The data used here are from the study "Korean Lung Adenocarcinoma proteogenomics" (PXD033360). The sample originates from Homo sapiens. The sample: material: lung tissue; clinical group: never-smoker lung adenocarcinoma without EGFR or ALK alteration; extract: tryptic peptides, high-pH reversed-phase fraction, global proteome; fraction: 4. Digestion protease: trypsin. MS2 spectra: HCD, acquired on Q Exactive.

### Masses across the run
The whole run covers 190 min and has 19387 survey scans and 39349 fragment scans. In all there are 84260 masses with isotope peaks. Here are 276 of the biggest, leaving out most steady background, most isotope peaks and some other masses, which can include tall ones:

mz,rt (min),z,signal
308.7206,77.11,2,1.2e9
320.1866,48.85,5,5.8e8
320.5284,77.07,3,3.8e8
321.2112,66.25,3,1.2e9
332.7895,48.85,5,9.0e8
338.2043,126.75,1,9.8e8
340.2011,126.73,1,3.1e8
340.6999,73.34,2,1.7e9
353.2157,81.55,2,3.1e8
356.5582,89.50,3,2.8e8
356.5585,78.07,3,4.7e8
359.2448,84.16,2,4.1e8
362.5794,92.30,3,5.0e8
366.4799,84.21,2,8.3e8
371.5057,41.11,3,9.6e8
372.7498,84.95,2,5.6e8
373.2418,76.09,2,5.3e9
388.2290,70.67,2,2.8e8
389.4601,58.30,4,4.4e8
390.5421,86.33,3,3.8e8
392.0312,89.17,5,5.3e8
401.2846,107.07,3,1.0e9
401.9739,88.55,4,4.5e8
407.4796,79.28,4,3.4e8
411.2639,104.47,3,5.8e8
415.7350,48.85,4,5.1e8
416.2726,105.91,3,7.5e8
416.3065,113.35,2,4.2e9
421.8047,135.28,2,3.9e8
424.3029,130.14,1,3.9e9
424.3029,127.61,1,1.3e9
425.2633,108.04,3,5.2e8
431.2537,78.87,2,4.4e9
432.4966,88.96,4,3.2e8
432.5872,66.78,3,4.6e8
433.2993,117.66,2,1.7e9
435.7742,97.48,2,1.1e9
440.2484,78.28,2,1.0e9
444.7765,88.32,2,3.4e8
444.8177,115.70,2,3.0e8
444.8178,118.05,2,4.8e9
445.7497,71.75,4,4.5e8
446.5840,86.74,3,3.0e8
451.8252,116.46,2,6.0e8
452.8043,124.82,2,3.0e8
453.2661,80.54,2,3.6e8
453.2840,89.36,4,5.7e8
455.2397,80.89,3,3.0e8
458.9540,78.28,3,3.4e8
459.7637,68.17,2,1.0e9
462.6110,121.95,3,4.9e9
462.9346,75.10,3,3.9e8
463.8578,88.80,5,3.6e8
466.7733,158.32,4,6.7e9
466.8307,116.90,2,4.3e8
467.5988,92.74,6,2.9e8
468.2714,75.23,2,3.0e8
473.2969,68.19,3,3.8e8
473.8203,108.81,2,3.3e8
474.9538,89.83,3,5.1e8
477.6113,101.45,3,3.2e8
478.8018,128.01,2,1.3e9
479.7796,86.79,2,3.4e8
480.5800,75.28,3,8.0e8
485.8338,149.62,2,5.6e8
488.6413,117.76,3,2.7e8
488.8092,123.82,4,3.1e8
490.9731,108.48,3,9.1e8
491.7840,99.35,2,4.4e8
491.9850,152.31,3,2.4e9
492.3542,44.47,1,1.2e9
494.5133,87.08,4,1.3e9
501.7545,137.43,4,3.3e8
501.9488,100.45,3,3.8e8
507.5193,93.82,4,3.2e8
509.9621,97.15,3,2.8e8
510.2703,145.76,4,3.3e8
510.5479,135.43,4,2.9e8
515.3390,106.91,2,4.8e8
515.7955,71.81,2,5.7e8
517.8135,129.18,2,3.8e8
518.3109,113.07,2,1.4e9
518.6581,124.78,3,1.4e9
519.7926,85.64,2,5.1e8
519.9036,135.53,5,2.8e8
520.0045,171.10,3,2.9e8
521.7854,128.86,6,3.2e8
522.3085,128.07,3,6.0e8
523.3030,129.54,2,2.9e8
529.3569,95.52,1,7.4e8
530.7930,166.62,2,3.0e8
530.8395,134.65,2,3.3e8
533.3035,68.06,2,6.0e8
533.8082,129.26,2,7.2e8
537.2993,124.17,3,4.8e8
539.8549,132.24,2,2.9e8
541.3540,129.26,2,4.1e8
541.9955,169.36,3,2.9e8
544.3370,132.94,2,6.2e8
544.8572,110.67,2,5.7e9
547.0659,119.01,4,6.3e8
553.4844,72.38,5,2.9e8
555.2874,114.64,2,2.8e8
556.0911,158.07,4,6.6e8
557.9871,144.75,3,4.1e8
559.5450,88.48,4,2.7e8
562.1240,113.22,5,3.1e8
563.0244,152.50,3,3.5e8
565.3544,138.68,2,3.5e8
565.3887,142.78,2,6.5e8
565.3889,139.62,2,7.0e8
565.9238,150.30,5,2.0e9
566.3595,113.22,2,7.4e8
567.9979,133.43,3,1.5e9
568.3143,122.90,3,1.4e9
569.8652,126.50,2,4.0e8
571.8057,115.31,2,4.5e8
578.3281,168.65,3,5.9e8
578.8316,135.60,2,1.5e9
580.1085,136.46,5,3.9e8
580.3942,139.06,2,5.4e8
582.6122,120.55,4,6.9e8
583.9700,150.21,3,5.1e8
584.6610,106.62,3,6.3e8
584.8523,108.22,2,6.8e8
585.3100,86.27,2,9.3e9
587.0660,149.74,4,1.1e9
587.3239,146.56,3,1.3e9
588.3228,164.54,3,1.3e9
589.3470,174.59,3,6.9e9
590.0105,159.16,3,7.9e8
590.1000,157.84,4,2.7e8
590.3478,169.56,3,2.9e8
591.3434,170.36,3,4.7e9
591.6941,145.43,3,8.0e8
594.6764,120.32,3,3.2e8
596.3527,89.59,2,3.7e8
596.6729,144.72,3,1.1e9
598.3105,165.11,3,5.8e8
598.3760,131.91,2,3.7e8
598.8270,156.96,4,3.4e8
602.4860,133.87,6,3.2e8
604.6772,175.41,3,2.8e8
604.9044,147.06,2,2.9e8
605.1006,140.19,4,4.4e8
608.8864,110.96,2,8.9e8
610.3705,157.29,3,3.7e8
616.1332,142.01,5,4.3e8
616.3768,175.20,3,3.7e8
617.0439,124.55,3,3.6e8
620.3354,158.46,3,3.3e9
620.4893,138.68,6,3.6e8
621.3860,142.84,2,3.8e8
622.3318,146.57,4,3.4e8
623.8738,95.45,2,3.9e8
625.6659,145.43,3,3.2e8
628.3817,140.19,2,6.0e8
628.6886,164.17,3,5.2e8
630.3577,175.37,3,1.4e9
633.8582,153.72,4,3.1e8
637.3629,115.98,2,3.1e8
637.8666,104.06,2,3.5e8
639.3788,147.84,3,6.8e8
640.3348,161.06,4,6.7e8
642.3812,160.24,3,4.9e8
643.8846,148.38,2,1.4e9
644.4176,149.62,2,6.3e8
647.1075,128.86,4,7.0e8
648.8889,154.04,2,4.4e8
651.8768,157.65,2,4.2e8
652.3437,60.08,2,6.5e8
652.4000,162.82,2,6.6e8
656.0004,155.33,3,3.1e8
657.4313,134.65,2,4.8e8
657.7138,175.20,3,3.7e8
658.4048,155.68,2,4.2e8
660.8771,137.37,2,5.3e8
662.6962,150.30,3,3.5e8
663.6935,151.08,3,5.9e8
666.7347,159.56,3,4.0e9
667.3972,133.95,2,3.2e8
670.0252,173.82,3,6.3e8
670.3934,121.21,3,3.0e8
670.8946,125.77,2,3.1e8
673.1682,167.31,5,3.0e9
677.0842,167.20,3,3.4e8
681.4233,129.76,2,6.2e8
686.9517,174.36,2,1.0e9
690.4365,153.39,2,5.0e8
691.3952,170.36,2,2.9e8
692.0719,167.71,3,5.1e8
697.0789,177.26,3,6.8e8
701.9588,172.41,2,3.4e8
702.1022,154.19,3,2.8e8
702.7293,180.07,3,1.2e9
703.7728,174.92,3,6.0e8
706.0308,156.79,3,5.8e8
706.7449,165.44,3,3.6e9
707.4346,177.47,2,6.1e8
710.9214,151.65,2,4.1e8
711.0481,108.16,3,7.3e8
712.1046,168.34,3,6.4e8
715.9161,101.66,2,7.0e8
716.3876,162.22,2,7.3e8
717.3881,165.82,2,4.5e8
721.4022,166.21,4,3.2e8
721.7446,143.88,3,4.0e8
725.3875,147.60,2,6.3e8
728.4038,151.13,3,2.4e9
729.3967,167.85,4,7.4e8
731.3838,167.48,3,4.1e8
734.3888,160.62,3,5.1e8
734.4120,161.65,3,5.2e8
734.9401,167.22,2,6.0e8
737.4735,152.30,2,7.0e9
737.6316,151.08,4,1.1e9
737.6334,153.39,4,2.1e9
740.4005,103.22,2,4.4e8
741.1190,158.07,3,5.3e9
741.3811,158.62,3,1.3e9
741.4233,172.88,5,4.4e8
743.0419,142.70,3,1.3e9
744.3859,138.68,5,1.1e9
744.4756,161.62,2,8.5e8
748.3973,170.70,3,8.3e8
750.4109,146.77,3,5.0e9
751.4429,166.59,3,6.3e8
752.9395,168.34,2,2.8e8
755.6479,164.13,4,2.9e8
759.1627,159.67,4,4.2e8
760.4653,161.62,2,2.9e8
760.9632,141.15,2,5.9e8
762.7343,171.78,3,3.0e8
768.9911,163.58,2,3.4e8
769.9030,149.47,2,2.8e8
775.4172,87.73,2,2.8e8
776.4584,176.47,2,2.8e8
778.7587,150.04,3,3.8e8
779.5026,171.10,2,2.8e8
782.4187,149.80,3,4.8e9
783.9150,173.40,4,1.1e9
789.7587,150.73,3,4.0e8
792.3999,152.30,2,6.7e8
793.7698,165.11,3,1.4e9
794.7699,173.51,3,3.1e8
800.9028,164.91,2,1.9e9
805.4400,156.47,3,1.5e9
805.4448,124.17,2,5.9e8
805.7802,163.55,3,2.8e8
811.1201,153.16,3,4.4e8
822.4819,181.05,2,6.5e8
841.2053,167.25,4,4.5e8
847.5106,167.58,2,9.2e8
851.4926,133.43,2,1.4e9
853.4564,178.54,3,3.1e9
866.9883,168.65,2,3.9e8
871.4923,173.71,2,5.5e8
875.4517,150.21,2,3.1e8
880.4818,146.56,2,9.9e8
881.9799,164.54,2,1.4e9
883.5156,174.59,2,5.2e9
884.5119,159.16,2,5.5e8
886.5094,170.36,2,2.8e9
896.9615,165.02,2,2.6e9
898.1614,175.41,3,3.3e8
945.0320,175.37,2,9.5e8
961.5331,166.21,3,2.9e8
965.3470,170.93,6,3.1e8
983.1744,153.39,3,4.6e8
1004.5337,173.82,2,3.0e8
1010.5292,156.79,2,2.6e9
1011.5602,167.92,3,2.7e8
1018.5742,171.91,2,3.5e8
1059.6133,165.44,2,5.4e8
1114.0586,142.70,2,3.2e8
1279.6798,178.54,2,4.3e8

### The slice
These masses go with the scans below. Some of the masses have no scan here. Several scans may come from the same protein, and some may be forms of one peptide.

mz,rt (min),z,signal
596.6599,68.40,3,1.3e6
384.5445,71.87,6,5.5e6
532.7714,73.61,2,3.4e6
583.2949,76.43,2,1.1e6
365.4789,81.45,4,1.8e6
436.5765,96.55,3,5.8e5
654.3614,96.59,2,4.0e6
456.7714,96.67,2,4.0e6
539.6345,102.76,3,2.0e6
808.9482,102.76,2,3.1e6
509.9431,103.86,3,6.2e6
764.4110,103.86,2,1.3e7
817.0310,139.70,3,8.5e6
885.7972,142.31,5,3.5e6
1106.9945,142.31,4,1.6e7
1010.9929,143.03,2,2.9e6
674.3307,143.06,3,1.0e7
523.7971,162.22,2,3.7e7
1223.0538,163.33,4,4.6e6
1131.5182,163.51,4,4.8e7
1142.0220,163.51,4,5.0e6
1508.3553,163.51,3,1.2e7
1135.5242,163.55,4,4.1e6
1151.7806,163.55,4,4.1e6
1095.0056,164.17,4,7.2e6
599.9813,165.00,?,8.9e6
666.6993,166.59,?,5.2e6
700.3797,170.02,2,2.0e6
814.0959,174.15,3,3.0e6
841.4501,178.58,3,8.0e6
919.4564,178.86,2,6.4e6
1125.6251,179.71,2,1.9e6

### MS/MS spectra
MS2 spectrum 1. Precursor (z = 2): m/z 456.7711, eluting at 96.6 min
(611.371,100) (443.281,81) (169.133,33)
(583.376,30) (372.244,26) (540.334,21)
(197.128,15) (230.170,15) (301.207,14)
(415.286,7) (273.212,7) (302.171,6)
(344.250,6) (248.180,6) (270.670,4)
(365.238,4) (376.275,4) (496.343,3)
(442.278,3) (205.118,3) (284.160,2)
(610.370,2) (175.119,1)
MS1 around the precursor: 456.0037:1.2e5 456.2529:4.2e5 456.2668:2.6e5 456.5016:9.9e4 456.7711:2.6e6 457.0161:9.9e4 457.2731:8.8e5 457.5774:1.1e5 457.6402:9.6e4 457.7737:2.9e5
Peptide matches:
1) [+229.1629]-AAAPAPVS	firm
Assignments: {"205.118": "y2", "302.171": "y3", "301.207": "b1", "372.244": "b2", "443.281": "b3", "540.334": "b4", "611.371": "b5", "284.160": "y3-H2O", "273.212": "a1", "344.250": "a2", "415.286": "a3", "583.376": "a5", "169.133": "internal-PV-CO", "197.128": "internal-PV", "230.170": "cleaved tag"}

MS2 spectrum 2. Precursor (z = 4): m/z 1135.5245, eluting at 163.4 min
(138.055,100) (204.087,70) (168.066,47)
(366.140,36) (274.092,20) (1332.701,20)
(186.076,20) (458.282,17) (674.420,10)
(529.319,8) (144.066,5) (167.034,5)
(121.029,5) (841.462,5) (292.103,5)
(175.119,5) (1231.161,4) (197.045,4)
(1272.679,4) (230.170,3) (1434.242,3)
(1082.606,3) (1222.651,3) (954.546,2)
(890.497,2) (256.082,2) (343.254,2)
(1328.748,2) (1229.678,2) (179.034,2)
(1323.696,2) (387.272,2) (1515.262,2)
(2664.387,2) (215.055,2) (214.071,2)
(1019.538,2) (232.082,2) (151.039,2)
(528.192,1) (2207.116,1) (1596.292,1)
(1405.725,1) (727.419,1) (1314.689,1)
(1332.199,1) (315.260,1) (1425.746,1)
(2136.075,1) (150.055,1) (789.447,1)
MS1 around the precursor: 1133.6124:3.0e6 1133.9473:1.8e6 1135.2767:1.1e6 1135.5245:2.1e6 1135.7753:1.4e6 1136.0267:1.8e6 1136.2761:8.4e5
Peptide matches:
1) [+229.1629]-LDAPTNLQFVNETDSTVLVR plus an N-glycan near 2077 Da; its composition is open, taking the precursor as the M+1 isotope peak	good
Assignments: {"175.119": "y1", "387.272": "y3", "674.420": "y6", "789.447": "y7", "890.497": "y8", "1019.538": "y9", "343.254": "b1", "458.282": "b2", "529.319": "b3", "727.419": "b5", "841.462": "b6", "954.546": "b7", "1082.606": "b8", "1229.678": "b9", "1328.748": "b10", "315.260": "a1", "138.055": "HexNAc fragment oxonium", "144.066": "HexNAc fragment oxonium", "168.066": "HexNAc-2H2O oxonium", "186.076": "HexNAc-H2O oxonium", "204.087": "HexNAc oxonium", "366.140": "HexHexNAc oxonium", "528.192": "Hex2HexNAc oxonium", "1231.161": "Y0(2+)", "1332.701": "Y1(2+)", "1405.725": "Y1+Fuc(2+)", "1434.242": "Y2(2+)", "1515.262": "Y3(2+)", "1596.292": "Y4(2+)", "2664.387": "Y1", "230.170": "cleaved tag"}

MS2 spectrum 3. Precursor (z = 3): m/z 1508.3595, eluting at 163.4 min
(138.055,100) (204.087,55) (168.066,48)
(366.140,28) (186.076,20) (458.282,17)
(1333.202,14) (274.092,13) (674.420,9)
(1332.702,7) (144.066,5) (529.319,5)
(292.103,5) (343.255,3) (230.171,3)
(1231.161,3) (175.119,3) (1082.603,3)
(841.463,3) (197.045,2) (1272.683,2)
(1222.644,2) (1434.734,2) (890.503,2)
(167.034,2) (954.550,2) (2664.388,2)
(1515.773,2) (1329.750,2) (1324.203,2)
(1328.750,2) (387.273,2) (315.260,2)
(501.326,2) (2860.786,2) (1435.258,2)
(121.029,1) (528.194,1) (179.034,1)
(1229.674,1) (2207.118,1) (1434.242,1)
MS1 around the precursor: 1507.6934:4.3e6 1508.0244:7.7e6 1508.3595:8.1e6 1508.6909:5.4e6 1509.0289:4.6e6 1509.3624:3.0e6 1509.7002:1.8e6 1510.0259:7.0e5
Peptide matches:
1) [+229.1629]-LDAPTNLQFVNETDSTVLVR plus an N-glycan near 2061 Da; its composition is open, taking the precursor as the M+1 isotope peak	good
Assignments: {"175.119": "y1", "387.273": "y3", "674.420": "y6", "890.503": "y8", "343.255": "b1", "458.282": "b2", "529.319": "b3", "841.463": "b6", "954.550": "b7", "1082.603": "b8", "1229.674": "b9", "1328.750": "b10", "315.260": "a1", "501.326": "a3", "138.055": "HexNAc fragment oxonium", "144.066": "HexNAc fragment oxonium", "168.066": "HexNAc-2H2O oxonium", "186.076": "HexNAc-H2O oxonium", "204.087": "HexNAc oxonium", "366.140": "HexHexNAc oxonium", "528.194": "Hex2HexNAc oxonium", "1231.161": "Y0(2+)", "1332.702": "Y1(2+)", "1434.242": "Y2(2+)", "2664.388": "Y1", "230.171": "cleaved tag", "1329.750": "b10 iso1", "1333.202": "Y1(2+) iso1", "1434.734": "Y2(2+) iso1"}

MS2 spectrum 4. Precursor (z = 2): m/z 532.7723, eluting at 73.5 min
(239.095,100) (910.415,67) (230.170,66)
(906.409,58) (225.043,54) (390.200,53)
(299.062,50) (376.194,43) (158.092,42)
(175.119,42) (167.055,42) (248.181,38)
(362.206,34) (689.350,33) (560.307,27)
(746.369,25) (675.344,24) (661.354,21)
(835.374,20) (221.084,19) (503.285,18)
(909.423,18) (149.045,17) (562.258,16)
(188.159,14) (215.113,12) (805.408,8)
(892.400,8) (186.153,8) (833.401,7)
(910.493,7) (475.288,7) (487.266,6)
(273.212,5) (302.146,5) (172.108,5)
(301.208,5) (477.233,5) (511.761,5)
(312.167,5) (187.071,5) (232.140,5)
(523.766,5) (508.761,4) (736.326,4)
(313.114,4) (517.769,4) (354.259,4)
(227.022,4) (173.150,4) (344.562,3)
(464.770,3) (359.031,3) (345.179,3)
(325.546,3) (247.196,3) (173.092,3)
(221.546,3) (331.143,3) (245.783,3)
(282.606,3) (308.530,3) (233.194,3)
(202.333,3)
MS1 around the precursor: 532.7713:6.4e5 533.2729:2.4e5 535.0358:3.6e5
Peptide matches:
1) [+229.1629]-C[+57.0215]LGEGSGR	firm
Assignments: {"175.119": "y1", "232.140": "y2", "376.194": "y4", "562.258": "y6", "675.344": "y7", "390.200": "b1", "503.285": "b2", "560.307": "b3", "689.350": "b4", "746.369": "b5", "833.401": "b6", "158.092": "y1-NH3", "215.113": "y2-NH3", "302.146": "y3-NH3", "362.206": "a1", "475.288": "a2", "661.354": "a4", "805.408": "a6", "523.766": "parent-H2O(2+)", "230.170": "cleaved tag"}

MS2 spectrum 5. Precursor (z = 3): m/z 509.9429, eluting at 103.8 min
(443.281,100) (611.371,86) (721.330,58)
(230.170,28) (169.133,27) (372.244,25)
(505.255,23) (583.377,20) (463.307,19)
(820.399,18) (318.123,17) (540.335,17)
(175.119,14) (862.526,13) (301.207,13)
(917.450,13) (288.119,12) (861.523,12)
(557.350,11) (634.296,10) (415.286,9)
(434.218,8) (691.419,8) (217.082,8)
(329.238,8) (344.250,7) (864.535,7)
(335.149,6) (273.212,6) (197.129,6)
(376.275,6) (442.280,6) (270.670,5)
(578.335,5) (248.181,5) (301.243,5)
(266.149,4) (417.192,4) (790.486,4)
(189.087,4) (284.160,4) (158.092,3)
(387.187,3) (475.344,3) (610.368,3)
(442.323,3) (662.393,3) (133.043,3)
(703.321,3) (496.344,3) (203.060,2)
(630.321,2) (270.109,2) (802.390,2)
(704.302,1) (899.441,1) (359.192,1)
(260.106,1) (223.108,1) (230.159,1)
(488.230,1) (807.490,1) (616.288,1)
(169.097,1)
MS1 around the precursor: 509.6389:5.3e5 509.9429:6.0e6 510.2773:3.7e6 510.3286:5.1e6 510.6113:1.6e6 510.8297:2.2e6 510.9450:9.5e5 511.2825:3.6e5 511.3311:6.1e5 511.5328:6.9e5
Relative to scan 1, the neutral mass is about 615.28 Da heavier. Recurring here: that scan's b1, b2, b3, b4 and b5. Moved by the same mass: that scan's y2 to 820.399 (y7 here), y3 to 917.450 (y8 here).
Peptide matches:
1) [+229.1629]-AAAPAPVSEAVC[+57.0215]R	firm
Assignments: {"175.119": "y1", "335.149": "y2", "434.218": "y3", "505.255": "y4", "634.296": "y5", "721.330": "y6", "820.399": "y7", "917.450": "y8", "301.207": "b1", "372.244": "b2", "443.281": "b3", "540.335": "b4", "611.371": "b5", "807.490": "b7", "158.092": "y1-NH3", "318.123": "y2-NH3", "417.192": "y3-NH3", "488.230": "y4-NH3", "616.288": "y5-H2O", "703.321": "y6-H2O", "704.302": "y6-NH3", "802.390": "y7-H2O", "899.441": "y8-H2O", "273.212": "a1", "344.250": "a2", "415.286": "a3", "583.377": "a5", "169.097": "internal-AP", "169.133": "internal-PV-CO", "189.087": "internal-SE-CO", "197.129": "internal-PV", "217.082": "internal-SE", "260.106": "internal-VC[+57.0215]", "266.149": "internal-PAP", "270.109": "internal-SEA-H2O", "284.160": "internal-PVS", "288.119": "internal-SEA", "387.187": "internal-VSEA", "133.043": "immonium C(cam)", "230.170": "cleaved tag"}

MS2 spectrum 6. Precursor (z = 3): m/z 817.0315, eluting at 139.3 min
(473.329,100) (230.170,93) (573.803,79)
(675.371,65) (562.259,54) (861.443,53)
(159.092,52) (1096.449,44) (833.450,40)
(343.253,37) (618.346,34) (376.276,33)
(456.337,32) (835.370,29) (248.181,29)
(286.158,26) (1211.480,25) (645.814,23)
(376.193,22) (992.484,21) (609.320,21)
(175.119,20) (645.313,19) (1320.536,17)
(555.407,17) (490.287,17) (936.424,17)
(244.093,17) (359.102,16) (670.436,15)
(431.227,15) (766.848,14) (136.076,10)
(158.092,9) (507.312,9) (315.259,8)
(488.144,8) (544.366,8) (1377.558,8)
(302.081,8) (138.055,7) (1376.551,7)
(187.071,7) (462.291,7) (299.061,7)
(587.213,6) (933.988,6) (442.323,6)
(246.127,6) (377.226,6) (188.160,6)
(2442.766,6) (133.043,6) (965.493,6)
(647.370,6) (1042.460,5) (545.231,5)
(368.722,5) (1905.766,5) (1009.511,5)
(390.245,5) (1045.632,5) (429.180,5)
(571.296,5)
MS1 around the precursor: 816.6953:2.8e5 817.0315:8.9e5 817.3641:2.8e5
Relative to scan 4, the neutral mass is about 1384.54 Da heavier. Recurring here: scan 4's y1, y4 and y6.
Peptide matches:
1) [+229.1629]-PYQGWMM[+15.9949]VDC[+57.0215]TC[+57.0215]LGEGSGR	good
Assignments: {"175.119": "y1", "376.193": "y4", "562.259": "y6", "835.370": "y8", "936.424": "y9", "1096.449": "y10", "1211.480": "y11", "490.287": "b2", "618.346": "b3", "675.371": "b4", "861.443": "b5", "992.484": "b6", "158.092": "y1-NH3", "545.231": "y6-NH3", "462.291": "a2", "647.370": "a4", "833.450": "a5", "244.093": "internal-GEG", "133.043": "immonium C(cam)", "136.076": "immonium Y", "159.092": "immonium W", "230.170": "cleaved tag"}

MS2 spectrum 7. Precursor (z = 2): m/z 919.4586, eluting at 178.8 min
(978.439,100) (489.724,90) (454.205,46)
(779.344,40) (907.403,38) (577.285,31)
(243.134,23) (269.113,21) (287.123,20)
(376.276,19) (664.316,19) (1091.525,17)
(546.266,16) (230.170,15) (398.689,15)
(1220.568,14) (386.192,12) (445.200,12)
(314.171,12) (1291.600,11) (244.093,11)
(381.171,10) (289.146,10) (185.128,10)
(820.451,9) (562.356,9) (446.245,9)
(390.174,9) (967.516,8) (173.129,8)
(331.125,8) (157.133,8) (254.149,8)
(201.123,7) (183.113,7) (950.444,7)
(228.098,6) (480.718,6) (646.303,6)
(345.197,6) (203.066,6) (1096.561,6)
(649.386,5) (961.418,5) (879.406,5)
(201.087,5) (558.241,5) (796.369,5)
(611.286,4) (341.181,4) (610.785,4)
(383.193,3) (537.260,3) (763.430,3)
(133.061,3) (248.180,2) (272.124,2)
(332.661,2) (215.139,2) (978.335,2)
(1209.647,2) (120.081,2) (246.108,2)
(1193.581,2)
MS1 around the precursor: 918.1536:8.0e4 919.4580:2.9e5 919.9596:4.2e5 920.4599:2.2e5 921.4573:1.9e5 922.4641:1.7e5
Peptide matches:
1) [+229.1629]-DTMSDQALEALSASLG	firm
Assignments: {"345.197": "b1", "446.245": "b2", "577.285": "b3", "664.316": "b4", "779.344": "b5", "907.403": "b6", "978.439": "b7", "1091.525": "b8", "1220.568": "b9", "1291.600": "b10", "646.303": "b4-H2O", "961.418": "b7-NH3", "879.406": "a6", "950.444": "a7", "228.098": "internal-SAS-H2O", "246.108": "internal-SAS", "314.171": "internal-ALE", "331.125": "internal-SDQ", "230.170": "cleaved tag"}

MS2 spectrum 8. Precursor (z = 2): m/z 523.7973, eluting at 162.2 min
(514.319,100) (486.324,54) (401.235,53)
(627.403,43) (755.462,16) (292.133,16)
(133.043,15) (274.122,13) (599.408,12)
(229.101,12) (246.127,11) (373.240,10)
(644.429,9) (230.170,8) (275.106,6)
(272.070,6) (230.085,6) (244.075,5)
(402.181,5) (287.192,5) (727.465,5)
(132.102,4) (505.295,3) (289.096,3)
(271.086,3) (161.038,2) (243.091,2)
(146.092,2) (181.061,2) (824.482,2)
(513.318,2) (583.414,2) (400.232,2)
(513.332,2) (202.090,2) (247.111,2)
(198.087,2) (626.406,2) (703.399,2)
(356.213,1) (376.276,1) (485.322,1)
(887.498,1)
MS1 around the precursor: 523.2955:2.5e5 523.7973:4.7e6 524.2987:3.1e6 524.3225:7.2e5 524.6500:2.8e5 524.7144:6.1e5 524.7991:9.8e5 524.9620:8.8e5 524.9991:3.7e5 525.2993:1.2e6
Peptide matches:
1) [+229.1629]-GNLLQC[+57.0215]I	firm
Assignments: {"132.102": "y1", "292.133": "y2", "287.192": "b1", "401.235": "b2", "514.319": "b3", "627.403": "b4", "755.462": "b5", "274.122": "y2-H2O", "402.181": "y3-H2O", "373.240": "a2", "486.324": "a3", "599.408": "a4", "727.465": "a5", "289.096": "internal-QC[+57.0215]", "133.043": "immonium C(cam)", "230.170": "cleaved tag"}

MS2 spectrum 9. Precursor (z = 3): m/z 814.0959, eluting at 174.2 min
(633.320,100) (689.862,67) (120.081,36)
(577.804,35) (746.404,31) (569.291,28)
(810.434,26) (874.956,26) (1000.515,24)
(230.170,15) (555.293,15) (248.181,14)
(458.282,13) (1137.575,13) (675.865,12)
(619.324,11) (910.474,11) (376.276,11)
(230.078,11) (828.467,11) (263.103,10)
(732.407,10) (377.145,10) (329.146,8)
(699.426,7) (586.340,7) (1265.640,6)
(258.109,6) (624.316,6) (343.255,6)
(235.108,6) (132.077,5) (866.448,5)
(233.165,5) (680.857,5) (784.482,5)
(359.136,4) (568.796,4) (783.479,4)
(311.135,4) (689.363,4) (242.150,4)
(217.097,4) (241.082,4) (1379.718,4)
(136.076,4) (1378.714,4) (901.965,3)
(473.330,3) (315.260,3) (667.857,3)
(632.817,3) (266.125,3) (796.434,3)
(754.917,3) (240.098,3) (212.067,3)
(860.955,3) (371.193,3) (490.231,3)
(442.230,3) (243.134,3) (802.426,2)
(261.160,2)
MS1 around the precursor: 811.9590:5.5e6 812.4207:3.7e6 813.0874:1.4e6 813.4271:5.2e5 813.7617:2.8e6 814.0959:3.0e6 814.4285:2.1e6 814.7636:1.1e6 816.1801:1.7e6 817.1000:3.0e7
Peptide matches:
1) [+229.1629]-IDQLEGDHQLIQEALIFDN	good
Assignments: {"343.255": "b1", "458.282": "b2", "586.340": "b3", "699.426": "b4", "828.467": "b5", "1000.515": "b7", "1137.575": "b8", "569.291": "b8(2+)", "1265.640": "b9", "633.320": "b9(2+)", "1378.714": "b10", "689.862": "b10(2+)", "746.404": "b11(2+)", "810.434": "b12(2+)", "874.956": "b13(2+)", "910.474": "b14(2+)", "230.078": "y2-H2O", "377.145": "y3-H2O", "490.231": "y4-H2O", "624.316": "b9-H2O(2+)", "680.857": "b10-H2O(2+)", "866.448": "b13-NH3(2+)", "901.965": "b14-NH3(2+)", "315.260": "a1", "233.165": "internal-IF-CO", "235.108": "internal-FD-CO", "240.098": "internal-QE-H2O", "242.150": "internal-QL", "243.134": "internal-LE", "258.109": "internal-QE", "261.160": "internal-IF", "263.103": "internal-FD", "266.125": "internal-HQ", "311.135": "internal-QEA-H2O", "329.146": "internal-QEA", "371.193": "internal-QLE", "442.230": "internal-IQEA", "120.081": "immonium F", "230.170": "cleaved tag", "1379.718": "b10 iso1"}

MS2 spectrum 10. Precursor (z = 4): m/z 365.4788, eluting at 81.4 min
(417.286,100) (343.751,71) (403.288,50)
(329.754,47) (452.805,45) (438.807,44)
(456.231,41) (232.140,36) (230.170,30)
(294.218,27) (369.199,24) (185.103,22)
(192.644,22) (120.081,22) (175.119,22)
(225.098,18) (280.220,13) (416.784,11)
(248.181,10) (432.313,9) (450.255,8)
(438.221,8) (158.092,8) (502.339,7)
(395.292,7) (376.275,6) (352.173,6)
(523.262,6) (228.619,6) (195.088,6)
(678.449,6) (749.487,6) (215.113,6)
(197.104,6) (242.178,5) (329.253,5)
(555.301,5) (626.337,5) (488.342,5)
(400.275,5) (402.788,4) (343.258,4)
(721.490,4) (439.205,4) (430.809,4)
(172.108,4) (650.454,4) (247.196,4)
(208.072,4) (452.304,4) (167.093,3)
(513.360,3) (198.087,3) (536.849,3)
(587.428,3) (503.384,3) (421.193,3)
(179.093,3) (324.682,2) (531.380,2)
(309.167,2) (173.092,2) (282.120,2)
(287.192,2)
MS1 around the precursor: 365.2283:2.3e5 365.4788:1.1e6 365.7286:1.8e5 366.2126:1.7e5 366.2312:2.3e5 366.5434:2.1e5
Peptide matches:
1) [+229.1629]-K[+229.1629]VFAVSHGR	firm
Assignments: {"175.119": "y1", "232.140": "y2", "369.199": "y3", "185.103": "y3(2+)", "456.231": "y4", "228.619": "y4(2+)", "555.301": "y5", "626.337": "y6", "587.428": "b1", "294.218": "b1(2+)", "343.751": "b2(2+)", "417.286": "b3(2+)", "452.805": "b4(2+)", "502.339": "b5(2+)", "158.092": "y1-NH3", "215.113": "y2-NH3", "352.173": "y3-NH3", "438.221": "y4-H2O", "439.205": "y4-NH3", "536.849": "b6-H2O(2+)", "167.093": "internal-HG-CO", "195.088": "internal-HG", "197.104": "internal-SH-CO", "225.098": "internal-SH", "282.120": "internal-SHG", "120.081": "immonium F", "230.170": "cleaved tag"}

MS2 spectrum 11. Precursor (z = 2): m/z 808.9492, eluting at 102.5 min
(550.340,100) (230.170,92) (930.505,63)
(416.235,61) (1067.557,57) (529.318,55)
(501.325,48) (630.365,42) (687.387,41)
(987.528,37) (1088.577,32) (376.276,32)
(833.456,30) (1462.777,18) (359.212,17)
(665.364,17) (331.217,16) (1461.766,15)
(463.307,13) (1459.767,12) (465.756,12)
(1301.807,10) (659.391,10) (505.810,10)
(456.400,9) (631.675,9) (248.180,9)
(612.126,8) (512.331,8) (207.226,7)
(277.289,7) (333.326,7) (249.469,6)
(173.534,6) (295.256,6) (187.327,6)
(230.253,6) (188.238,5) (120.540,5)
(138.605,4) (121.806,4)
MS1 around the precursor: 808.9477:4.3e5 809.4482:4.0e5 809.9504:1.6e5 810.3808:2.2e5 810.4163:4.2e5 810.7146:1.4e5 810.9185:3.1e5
Peptide matches:
1) [+229.1629]-EGITGPPADSSK[+229.1629]	firm
Assignments: {"376.276": "y1", "463.307": "y2", "550.340": "y3", "665.364": "y4", "833.456": "y6", "930.505": "y7", "465.756": "y7(2+)", "987.528": "y8", "1088.577": "y9", "359.212": "b1", "416.235": "b2", "529.318": "b3", "630.365": "b4", "687.387": "b5", "1067.557": "b9", "331.217": "a1", "501.325": "a3", "659.391": "a5", "230.170": "cleaved tag"}

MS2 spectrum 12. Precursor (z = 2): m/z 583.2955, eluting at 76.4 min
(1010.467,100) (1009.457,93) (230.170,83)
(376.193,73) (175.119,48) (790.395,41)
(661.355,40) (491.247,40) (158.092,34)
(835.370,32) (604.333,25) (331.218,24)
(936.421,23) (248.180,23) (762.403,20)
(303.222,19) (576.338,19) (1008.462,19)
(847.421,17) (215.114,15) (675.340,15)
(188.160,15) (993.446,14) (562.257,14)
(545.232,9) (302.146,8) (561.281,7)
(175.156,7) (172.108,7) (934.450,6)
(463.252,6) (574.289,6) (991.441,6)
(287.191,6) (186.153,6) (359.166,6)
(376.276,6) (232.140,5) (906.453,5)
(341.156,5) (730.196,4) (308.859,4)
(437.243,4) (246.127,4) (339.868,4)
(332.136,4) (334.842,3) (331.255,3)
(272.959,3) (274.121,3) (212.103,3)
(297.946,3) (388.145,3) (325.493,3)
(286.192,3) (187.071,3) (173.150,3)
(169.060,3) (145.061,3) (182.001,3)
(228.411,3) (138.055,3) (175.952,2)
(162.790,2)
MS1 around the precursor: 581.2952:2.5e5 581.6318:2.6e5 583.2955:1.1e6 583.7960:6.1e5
Compared with scan 4, this peptide measures about 101.05 Da heavier. The peaks in common include that scan's y1, y2, y4, y6 and y7. Moved by the same mass: that scan's b1 to 491.247 (b2 here), b2 to 604.333 (b3 here), b3 to 661.355 (b4 here), b4 to 790.395 (b5 here), b5 to 847.421 (b6 here).
Peptide matches:
1) [+229.1629]-TC[+57.0215]LGEGSGR	firm
Assignments: {"175.119": "y1", "232.140": "y2", "376.193": "y4", "562.257": "y6", "675.340": "y7", "835.370": "y8", "331.218": "b1", "491.247": "b2", "604.333": "b3", "661.355": "b4", "790.395": "b5", "847.421": "b6", "934.450": "b7", "158.092": "y1-NH3", "215.114": "y2-NH3", "302.146": "y3-NH3", "359.166": "y4-NH3", "545.232": "y6-NH3", "303.222": "a1", "463.252": "a2", "576.338": "a3", "762.403": "a5", "906.453": "a7", "574.289": "parent-H2O(2+)", "145.061": "internal-GS", "169.060": "internal-GE-H2O", "187.071": "internal-GE", "246.127": "internal-C[+57.0215]L-CO", "274.121": "internal-C[+57.0215]L", "230.170": "cleaved tag"}

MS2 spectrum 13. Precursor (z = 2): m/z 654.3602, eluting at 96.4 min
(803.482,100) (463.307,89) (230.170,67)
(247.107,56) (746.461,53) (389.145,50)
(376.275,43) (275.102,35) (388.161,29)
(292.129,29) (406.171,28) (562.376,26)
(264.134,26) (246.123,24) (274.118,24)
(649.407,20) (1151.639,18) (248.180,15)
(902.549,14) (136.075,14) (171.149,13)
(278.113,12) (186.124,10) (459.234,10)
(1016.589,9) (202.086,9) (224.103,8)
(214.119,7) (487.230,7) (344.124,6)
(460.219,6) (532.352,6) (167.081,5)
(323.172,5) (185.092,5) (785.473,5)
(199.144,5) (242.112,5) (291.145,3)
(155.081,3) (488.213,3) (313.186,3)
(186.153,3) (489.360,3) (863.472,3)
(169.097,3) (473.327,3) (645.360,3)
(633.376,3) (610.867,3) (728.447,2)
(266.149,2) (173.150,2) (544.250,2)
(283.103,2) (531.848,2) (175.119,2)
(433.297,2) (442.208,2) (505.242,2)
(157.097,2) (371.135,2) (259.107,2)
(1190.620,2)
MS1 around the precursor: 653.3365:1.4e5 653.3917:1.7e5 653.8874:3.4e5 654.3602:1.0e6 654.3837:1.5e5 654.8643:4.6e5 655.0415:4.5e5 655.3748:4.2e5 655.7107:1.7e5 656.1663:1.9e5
Peptide matches:
1) QYNVGPSVSK[+229.1629]	firm
Assignments: {"376.275": "y1", "463.307": "y2", "562.376": "y3", "649.407": "y4", "746.461": "y5", "803.482": "y6", "902.549": "y7", "1016.589": "y8", "292.129": "b2", "406.171": "b3", "505.242": "b4", "728.447": "y5-H2O", "785.473": "y6-H2O", "274.118": "b2-H2O", "275.102": "b2-NH3", "388.161": "b3-H2O", "389.145": "b3-NH3", "487.230": "b4-H2O", "488.213": "b4-NH3", "544.250": "b5-H2O", "264.134": "a2", "645.360": "parent-H2O(2+)", "155.081": "internal-GP", "157.097": "internal-VG", "167.081": "internal-PS-H2O", "185.092": "internal-PS", "186.124": "internal-NV-CO", "214.119": "internal-NV", "224.103": "internal-GPS-H2O", "242.112": "internal-GPS", "278.113": "internal-YN", "136.075": "immonium Y", "230.170": "cleaved tag"}

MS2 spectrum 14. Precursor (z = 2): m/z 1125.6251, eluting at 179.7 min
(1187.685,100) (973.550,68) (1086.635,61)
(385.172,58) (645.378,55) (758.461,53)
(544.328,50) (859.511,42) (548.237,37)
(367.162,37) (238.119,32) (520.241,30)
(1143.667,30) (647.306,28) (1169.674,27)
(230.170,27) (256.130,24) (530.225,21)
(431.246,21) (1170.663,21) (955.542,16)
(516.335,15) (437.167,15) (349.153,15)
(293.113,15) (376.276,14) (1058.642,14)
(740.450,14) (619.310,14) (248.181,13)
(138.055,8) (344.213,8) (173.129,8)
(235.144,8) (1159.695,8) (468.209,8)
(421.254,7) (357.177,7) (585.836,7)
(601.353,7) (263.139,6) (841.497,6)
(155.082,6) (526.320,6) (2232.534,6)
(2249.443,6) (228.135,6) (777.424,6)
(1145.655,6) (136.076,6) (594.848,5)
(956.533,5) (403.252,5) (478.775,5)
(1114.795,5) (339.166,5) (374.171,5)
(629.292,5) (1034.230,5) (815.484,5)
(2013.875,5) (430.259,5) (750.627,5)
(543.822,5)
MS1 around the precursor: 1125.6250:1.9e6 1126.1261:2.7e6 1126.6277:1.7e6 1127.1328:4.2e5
Peptide matches:
1) [+229.1629]-NSITLTNLTPGTEYVVSIV	firm
Assignments: {"516.335": "y5", "344.213": "b1", "431.246": "b2", "544.328": "b3", "645.378": "b4", "758.461": "b5", "859.511": "b6", "973.550": "b7", "1086.635": "b8", "1187.685": "b9", "526.320": "b3-H2O", "740.450": "b5-H2O", "841.497": "b6-H2O", "955.542": "b7-H2O", "956.533": "b7-NH3", "1169.674": "b9-H2O", "1170.663": "b9-NH3", "403.252": "a2", "1058.642": "a8", "1159.695": "a9", "155.082": "internal-PG", "228.135": "internal-NL", "235.144": "internal-YV-CO", "238.119": "internal-TPG-H2O", "256.130": "internal-TPG", "263.139": "internal-YV", "293.113": "internal-EY", "357.177": "internal-TPGT", "385.172": "internal-PGTE", "548.237": "internal-PGTEY", "647.306": "internal-PGTEYV", "136.076": "immonium Y", "230.170": "cleaved tag"}

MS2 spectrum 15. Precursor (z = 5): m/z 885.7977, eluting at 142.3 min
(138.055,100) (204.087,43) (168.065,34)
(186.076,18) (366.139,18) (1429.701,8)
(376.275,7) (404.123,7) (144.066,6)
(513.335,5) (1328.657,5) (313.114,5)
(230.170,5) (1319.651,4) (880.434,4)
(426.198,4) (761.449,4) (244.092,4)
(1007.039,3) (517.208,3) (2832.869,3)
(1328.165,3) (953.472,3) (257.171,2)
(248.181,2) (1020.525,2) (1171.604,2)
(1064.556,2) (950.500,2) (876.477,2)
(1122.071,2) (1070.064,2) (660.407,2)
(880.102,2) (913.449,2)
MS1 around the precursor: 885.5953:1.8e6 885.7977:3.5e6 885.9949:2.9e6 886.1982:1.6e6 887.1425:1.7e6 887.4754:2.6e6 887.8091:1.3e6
Peptide matches:
1) [+229.1629]-DQC[+57.0215]IVDDITYNVNDTFHK[+229.1629] with an N-glycan of about 1769 Da, composition not settled, taking the precursor as the M+1 isotope peak	good
Assignments: {"376.275": "y1", "513.335": "y2", "257.171": "y2(2+)", "660.407": "y3", "761.449": "y4", "876.477": "y5", "138.055": "HexNAc fragment oxonium", "144.066": "HexNAc fragment oxonium", "168.065": "HexNAc-2H2O oxonium", "186.076": "HexNAc-H2O oxonium", "204.087": "HexNAc oxonium", "366.139": "HexHexNAc oxonium", "953.472": "Y1(3+)", "1328.165": "Y0(2+)", "1429.701": "Y1(2+)", "230.170": "cleaved tag", "1328.657": "Y0(2+) iso1"}

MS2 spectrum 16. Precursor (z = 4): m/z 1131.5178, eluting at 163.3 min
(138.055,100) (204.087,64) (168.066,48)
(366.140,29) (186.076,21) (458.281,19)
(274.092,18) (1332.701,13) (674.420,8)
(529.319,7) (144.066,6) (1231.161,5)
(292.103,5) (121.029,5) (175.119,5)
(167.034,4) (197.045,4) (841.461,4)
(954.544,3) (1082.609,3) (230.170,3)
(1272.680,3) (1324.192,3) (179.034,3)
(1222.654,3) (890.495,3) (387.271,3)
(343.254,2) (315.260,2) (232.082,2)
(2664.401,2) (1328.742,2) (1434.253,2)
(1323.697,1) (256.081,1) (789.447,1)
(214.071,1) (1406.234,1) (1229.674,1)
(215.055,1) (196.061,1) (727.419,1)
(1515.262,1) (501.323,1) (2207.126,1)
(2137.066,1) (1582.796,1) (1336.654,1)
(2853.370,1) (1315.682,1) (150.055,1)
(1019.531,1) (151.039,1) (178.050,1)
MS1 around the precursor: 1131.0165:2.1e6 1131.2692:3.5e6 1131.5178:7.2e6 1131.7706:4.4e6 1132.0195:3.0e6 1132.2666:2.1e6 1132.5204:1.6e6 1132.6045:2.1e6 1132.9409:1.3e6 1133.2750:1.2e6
Peptide matches:
1) [+229.1629]-LDAPTNLQFVNETDSTVLVR with an N-glycan of about 2061 Da, composition not settled, taking the precursor as the M+1 isotope peak	good
Assignments: {"175.119": "y1", "387.271": "y3", "674.420": "y6", "789.447": "y7", "890.495": "y8", "1019.531": "y9", "343.254": "b1", "458.281": "b2", "529.319": "b3", "727.419": "b5", "841.461": "b6", "954.544": "b7", "1082.609": "b8", "1229.674": "b9", "1328.742": "b10", "315.260": "a1", "501.323": "a3", "138.055": "HexNAc fragment oxonium", "144.066": "HexNAc fragment oxonium", "168.066": "HexNAc-2H2O oxonium", "186.076": "HexNAc-H2O oxonium", "204.087": "HexNAc oxonium", "366.140": "HexHexNAc oxonium", "1231.161": "Y0(2+)", "1332.701": "Y1(2+)", "1434.253": "Y2(2+)", "1515.262": "Y3(2+)", "2664.401": "Y1", "230.170": "cleaved tag"}

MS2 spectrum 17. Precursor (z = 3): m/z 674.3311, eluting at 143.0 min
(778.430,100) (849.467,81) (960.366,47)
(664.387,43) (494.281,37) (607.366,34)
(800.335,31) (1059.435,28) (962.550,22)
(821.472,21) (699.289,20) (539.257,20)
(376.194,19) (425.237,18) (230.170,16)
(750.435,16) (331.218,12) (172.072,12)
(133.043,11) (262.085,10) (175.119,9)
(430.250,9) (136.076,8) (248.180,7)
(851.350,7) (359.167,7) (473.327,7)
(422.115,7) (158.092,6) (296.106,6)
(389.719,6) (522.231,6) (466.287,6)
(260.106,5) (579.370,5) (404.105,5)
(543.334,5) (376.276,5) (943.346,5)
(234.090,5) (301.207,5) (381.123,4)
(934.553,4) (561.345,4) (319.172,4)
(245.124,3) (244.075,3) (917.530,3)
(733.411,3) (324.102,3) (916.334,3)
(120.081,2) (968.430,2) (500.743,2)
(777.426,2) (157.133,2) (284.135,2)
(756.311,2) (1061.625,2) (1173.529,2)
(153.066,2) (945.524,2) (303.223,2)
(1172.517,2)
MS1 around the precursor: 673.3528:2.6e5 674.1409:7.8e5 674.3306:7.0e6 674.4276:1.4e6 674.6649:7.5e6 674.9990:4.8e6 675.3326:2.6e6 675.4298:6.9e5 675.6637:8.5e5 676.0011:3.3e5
Peptide matches:
1) [+229.1629]-TYLGNALVC[+57.0215]TC[+57.0215]YGGSR	firm
Assignments: {"175.119": "y1", "319.172": "y3", "376.194": "y4", "539.257": "y5", "699.289": "y6", "800.335": "y7", "960.366": "y8", "1059.435": "y9", "1172.517": "y10", "331.218": "b1", "494.281": "b2", "607.366": "b3", "664.387": "b4", "778.430": "b5", "849.467": "b6", "962.550": "b7", "1061.625": "b8", "158.092": "y1-NH3", "245.124": "y2-NH3", "359.167": "y4-NH3", "522.231": "y5-NH3", "943.346": "y8-NH3", "945.524": "b7-NH3", "303.223": "a1", "466.287": "a2", "579.370": "a3", "750.435": "a5", "821.472": "a6", "934.553": "a7", "172.072": "internal-GN", "234.090": "internal-C[+57.0215]T-CO", "244.075": "internal-C[+57.0215]T-H2O", "260.106": "internal-VC[+57.0215]", "262.085": "internal-C[+57.0215]T", "296.106": "internal-C[+57.0215]Y-CO", "324.102": "internal-C[+57.0215]Y", "381.123": "internal-C[+57.0215]YG", "404.105": "internal-C[+57.0215]TC[+57.0215]-H2O", "422.115": "internal-C[+57.0215]TC[+57.0215]", "133.043": "immonium C(cam)", "136.076": "immonium Y", "230.170": "cleaved tag", "1173.529": "y10 iso1"}

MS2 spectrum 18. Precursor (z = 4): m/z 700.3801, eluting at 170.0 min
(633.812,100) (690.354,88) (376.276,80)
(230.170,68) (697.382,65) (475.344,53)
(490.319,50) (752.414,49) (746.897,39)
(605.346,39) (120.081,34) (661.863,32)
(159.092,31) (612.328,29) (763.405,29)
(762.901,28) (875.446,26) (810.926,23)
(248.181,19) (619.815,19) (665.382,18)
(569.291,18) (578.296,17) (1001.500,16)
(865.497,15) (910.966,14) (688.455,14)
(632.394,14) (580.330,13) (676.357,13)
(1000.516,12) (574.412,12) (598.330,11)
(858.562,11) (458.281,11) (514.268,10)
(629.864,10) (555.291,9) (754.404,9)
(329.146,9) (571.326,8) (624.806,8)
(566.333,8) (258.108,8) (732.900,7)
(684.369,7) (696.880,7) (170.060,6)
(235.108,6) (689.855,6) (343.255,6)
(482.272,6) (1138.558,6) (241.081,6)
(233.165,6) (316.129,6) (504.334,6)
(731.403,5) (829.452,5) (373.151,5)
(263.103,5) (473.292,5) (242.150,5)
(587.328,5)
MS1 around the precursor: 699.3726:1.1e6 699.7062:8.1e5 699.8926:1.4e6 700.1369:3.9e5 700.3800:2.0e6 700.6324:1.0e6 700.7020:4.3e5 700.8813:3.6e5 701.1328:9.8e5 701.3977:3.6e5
Peptide matches:
1) [+229.1629]-IDQ[+0.9840]LEGDHQLIQEALIFDNK[+229.1629]	firm
Assignments: {"376.276": "y1", "490.319": "y2", "605.346": "y3", "752.414": "y4", "865.497": "y5", "343.255": "b1", "458.281": "b2", "587.328": "b3", "829.452": "b5", "1001.500": "b7", "1138.558": "b8", "633.812": "b9(2+)", "690.354": "b10(2+)", "746.897": "b11(2+)", "810.926": "b12(2+)", "875.446": "b13(2+)", "910.966": "b14(2+)", "473.292": "y2-NH3", "624.806": "b9-H2O(2+)", "235.108": "internal-FD-CO", "242.150": "internal-QL", "258.108": "internal-QE", "263.103": "internal-FD", "329.146": "internal-QEA", "120.081": "immonium F", "230.170": "cleaved tag"}

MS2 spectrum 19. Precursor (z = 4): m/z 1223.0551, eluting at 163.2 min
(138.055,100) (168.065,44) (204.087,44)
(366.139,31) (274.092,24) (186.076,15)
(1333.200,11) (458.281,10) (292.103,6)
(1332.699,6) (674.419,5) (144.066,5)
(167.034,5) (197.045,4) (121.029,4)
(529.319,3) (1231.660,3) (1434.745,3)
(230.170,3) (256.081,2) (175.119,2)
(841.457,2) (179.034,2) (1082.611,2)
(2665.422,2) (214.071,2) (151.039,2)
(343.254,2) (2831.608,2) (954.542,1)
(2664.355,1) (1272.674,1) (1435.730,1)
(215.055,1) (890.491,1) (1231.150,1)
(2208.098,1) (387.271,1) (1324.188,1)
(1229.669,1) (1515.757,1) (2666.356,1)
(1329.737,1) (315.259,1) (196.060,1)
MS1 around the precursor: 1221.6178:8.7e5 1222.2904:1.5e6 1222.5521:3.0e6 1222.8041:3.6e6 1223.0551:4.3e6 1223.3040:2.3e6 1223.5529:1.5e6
Peptide matches:
1) [+229.1629]-LDAPTNLQFVNETDSTVLVR plus an N-glycan near 2426 Da; its composition is open, taking the precursor as the M+2 isotope peak	good
Assignments: {"175.119": "y1", "387.271": "y3", "674.419": "y6", "890.491": "y8", "343.254": "b1", "458.281": "b2", "529.319": "b3", "841.457": "b6", "954.542": "b7", "1082.611": "b8", "1229.669": "b9", "315.259": "a1", "138.055": "HexNAc fragment oxonium", "144.066": "HexNAc fragment oxonium", "168.065": "HexNAc-2H2O oxonium", "186.076": "HexNAc-H2O oxonium", "204.087": "HexNAc oxonium", "366.139": "HexHexNAc oxonium", "1231.150": "Y0(2+)", "1332.699": "Y1(2+)", "2664.355": "Y1", "230.170": "cleaved tag", "1231.660": "Y0(2+) iso1", "1333.200": "Y1(2+) iso1"}

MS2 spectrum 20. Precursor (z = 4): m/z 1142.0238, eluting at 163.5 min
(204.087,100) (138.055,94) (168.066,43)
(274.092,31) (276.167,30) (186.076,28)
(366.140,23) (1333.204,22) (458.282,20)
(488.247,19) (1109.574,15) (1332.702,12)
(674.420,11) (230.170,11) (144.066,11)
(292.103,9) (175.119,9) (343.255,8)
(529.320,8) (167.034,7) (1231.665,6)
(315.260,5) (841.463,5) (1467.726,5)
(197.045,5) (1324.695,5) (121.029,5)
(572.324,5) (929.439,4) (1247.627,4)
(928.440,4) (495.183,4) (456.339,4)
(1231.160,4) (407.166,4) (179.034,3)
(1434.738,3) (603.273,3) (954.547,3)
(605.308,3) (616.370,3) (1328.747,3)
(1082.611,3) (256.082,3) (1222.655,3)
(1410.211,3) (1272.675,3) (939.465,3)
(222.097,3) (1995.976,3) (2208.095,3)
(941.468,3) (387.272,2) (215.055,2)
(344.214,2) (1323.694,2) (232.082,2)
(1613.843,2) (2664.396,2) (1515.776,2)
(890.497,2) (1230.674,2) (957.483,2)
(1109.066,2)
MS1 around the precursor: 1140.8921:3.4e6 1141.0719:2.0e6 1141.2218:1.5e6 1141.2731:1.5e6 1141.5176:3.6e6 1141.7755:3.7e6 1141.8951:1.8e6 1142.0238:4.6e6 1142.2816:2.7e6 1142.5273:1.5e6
Peptide matches:
1) [+229.1629]-LDAPTNLQFVNETDSTVLVR plus an N-glycan near 2102 Da; its composition is open, taking the precursor as the M+2 isotope peak	good
Assignments: {"175.119": "y1", "387.272": "y3", "674.420": "y6", "890.497": "y8", "343.255": "b1", "458.282": "b2", "529.320": "b3", "841.463": "b6", "954.547": "b7", "1082.611": "b8", "1328.747": "b10", "315.260": "a1", "138.055": "HexNAc fragment oxonium", "144.066": "HexNAc fragment oxonium", "168.066": "HexNAc-2H2O oxonium", "186.076": "HexNAc-H2O oxonium", "204.087": "HexNAc oxonium", "366.140": "HexHexNAc oxonium", "1231.160": "Y0(2+)", "1332.702": "Y1(2+)", "2664.396": "Y1", "230.170": "cleaved tag", "1231.665": "Y0(2+) iso1", "1333.204": "Y1(2+) iso1"}

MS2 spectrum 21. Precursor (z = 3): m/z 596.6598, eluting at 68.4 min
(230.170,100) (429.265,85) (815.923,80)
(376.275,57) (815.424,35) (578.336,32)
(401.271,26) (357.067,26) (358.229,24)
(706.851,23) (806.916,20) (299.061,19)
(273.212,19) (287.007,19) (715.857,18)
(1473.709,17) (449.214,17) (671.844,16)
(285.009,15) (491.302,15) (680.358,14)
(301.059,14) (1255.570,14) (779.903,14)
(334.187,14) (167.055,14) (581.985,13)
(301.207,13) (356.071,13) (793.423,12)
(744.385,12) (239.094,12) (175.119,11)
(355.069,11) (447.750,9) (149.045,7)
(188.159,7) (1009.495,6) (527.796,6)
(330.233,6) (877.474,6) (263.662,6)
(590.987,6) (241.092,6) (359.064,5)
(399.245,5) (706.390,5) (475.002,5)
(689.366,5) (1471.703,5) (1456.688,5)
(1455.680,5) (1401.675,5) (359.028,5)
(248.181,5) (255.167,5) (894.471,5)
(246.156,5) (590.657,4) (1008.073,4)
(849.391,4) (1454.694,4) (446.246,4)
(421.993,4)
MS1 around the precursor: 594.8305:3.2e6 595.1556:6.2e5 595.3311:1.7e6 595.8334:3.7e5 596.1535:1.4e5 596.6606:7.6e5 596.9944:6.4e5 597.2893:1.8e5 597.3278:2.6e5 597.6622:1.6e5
Peptide matches:
1) [+229.1629]-AGAPPRDTSQSDK[+229.1629]	firm
Assignments: {"376.275": "y1", "491.302": "y2", "246.156": "y2(2+)", "578.336": "y3", "706.390": "y4", "793.423": "y5", "894.471": "y6", "1009.495": "y7", "680.358": "y10(2+)", "744.385": "y12(2+)", "301.207": "b1", "358.229": "b2", "429.265": "b3", "447.750": "b7(2+)", "706.851": "b12(2+)", "689.366": "y4-NH3", "671.844": "y10-NH3(2+)", "877.474": "b7-NH3", "273.212": "a1", "330.233": "a2", "401.271": "a3", "590.657": "parent-H2O(3+)", "590.987": "parent-NH3(3+)", "230.170": "cleaved tag"}

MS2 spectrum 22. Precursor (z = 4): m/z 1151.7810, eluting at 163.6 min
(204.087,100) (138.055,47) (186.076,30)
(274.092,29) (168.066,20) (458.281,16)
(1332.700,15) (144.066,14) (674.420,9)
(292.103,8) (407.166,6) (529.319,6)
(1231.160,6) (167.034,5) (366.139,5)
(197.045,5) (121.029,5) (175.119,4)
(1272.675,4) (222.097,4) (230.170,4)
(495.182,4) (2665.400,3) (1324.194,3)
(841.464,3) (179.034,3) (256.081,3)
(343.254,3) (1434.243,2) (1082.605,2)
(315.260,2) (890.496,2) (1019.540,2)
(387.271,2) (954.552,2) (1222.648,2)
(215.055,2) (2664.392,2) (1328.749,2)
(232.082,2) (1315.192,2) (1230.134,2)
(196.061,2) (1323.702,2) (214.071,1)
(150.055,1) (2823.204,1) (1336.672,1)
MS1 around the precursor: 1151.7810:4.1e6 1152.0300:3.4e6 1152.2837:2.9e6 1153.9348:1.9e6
Peptide matches:
1) [+229.1629]-LDAPTNLQFVNETDSTVLVR, glycosylated (about 2143 Da of glycan, composition uncertain)	good
Assignments: {"175.119": "y1", "387.271": "y3", "674.420": "y6", "890.496": "y8", "1019.540": "y9", "343.254": "b1", "458.281": "b2", "529.319": "b3", "841.464": "b6", "954.552": "b7", "1082.605": "b8", "1328.749": "b10", "315.260": "a1", "138.055": "HexNAc fragment oxonium", "144.066": "HexNAc fragment oxonium", "168.066": "HexNAc-2H2O oxonium", "186.076": "HexNAc-H2O oxonium", "204.087": "HexNAc oxonium", "366.139": "HexHexNAc oxonium", "1231.160": "Y0(2+)", "1332.700": "Y1(2+)", "1434.243": "Y2(2+)", "2664.392": "Y1", "230.170": "cleaved tag", "2665.400": "Y1 iso1"}

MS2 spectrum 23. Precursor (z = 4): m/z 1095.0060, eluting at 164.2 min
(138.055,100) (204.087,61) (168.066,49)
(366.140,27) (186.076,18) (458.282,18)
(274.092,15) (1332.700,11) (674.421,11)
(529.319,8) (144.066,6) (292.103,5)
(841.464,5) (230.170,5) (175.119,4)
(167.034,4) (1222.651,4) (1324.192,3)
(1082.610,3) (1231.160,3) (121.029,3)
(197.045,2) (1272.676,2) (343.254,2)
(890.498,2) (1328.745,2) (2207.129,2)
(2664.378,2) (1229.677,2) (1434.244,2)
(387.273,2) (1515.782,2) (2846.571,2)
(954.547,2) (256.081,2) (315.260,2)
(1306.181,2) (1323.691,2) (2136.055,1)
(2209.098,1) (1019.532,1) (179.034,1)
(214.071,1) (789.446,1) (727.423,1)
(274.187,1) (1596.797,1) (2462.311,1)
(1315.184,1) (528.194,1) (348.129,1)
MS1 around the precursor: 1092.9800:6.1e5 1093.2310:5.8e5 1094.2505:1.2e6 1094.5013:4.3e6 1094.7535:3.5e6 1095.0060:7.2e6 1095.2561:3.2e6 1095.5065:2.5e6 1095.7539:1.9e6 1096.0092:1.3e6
Peptide matches:
1) [+229.1629]-LDAPTNLQFVN[+1913.6770]ETDSTVLVR as its M+2 isotope	good
Assignments: {"175.119": "y1", "274.187": "y2", "387.273": "y3", "674.421": "y6", "789.446": "y7", "890.498": "y8", "1019.532": "y9", "343.254": "b1", "458.282": "b2", "529.319": "b3", "727.423": "b5", "841.464": "b6", "954.547": "b7", "1082.610": "b8", "1229.677": "b9", "1328.745": "b10", "315.260": "a1", "138.055": "HexNAc fragment oxonium", "144.066": "HexNAc fragment oxonium", "168.066": "HexNAc-2H2O oxonium", "186.076": "HexNAc-H2O oxonium", "204.087": "HexNAc oxonium", "274.092": "NeuAc-H2O oxonium", "292.103": "NeuAc oxonium", "366.140": "HexHexNAc oxonium", "528.194": "Hex2HexNAc oxonium", "1231.160": "Y0(2+)", "1332.700": "Y1(2+)", "1434.244": "Y2(2+)", "2664.378": "Y1", "230.170": "cleaved tag"}

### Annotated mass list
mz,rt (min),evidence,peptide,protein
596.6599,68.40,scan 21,[+229.1629]-AGAPPRDTSQSDK[+229.1629],CAST
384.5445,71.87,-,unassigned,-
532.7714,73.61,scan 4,[+229.1629]-C[+57.0215]LGEGSGR,FN1
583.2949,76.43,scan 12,[+229.1629]-TC[+57.0215]LGEGSGR,FN1
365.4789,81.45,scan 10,[+229.1629]-K[+229.1629]VFAVSHGR,FN1
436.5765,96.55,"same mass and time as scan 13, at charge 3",QYNVGPSVSK[+229.1629],FN1
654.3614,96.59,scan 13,QYNVGPSVSK[+229.1629],FN1
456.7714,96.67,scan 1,[+229.1629]-AAAPAPVS,CAST (or a close relative)
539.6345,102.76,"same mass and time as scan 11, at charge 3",[+229.1629]-EGITGPPADSSK[+229.1629],CAST
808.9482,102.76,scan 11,[+229.1629]-EGITGPPADSSK[+229.1629],CAST
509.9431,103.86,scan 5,[+229.1629]-AAAPAPVSEAVC[+57.0215]R,CAST
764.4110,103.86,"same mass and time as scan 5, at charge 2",[+229.1629]-AAAPAPVSEAVC[+57.0215]R,CAST
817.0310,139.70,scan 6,[+229.1629]-PYQGWMM[+15.9949]VDC[+57.0215]TC[+57.0215]LGEGSGR,FN1
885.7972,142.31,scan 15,"[+229.1629]-DQC[+57.0215]IVDDITYNVNDTFHK[+229.1629] carrying about 1769 Da of N-glycan of unsettled composition, taking the precursor as the M+1 isotope peak",FN1
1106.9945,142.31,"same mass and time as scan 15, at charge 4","[+229.1629]-DQC[+57.0215]IVDDITYNVNDTFHK[+229.1629] carrying about 1769 Da of N-glycan of unsettled composition, taking the precursor as the M+1 isotope peak",FN1
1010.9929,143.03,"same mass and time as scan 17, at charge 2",[+229.1629]-TYLGNALVC[+57.0215]TC[+57.0215]YGGSR,FN1
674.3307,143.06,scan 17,[+229.1629]-TYLGNALVC[+57.0215]TC[+57.0215]YGGSR,FN1
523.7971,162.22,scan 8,[+229.1629]-GNLLQC[+57.0215]I,FN1
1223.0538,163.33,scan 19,"[+229.1629]-LDAPTNLQFVNETDSTVLVR with an N-glycan of about 2426 Da, composition not settled, taking the precursor as the M+2 isotope peak",FN1
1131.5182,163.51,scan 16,"[+229.1629]-LDAPTNLQFVNETDSTVLVR, glycosylated (about 2061 Da of glycan, composition uncertain), taking the precursor as the M+1 isotope peak",FN1
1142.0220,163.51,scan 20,"[+229.1629]-LDAPTNLQFVNETDSTVLVR with an N-glycan of about 2102 Da, composition not settled, taking the precursor as the M+2 isotope peak",FN1
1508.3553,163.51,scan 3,"[+229.1629]-LDAPTNLQFVNETDSTVLVR carrying about 2061 Da of N-glycan of unsettled composition, taking the precursor as the M+1 isotope peak",FN1
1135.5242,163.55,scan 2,"[+229.1629]-LDAPTNLQFVNETDSTVLVR carrying about 2077 Da of N-glycan of unsettled composition, taking the precursor as the M+1 isotope peak",FN1
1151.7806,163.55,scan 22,[+229.1629]-LDAPTNLQFVNETDSTVLVR plus an N-glycan near 2143 Da; its composition is open,FN1
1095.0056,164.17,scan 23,[+229.1629]-LDAPTNLQFVN[+1913.6770]ETDSTVLVR as its M+2 isotope,FN1
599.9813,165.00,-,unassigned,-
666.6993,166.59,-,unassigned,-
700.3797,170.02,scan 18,[+229.1629]-IDQ[+0.9840]LEGDHQLIQEALIFDNK[+229.1629],ACTN1
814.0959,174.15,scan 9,[+229.1629]-IDQLEGDHQLIQEALIFDN,ACTN1
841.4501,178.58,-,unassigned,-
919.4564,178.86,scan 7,[+229.1629]-DTMSDQALEALSASLG,CAST
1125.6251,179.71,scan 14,[+229.1629]-NSITLTNLTPGTEYVVSIV,FN1

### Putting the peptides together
- Scans 1, 5, 7, 11 and 21: 5 peptides of Calpastatin (CAST, P20810). These scans cover residues 213-224, 284-299, 397-409 and 553-565 of its 708 residues. 1 of the peptides could also come from a close relative.
- Scans 2, 3, 4, 6, 8, 10, 12, 13, 14, 15, 16, 17, 19, 20, 22 and 23: 10 peptides of Fibronectin (FN1, P02751). These scans cover residues 68-83, 204-222, 253-259, 516-533, 976-984, 997-1016, 1041-1050 and 1502-1520 of its 2477 residues.
- Scans 9 and 18: 2 peptides of Alpha-actinin-1 (ACTN1, P12814). These scans cover residues 685-704 of its 892 residues.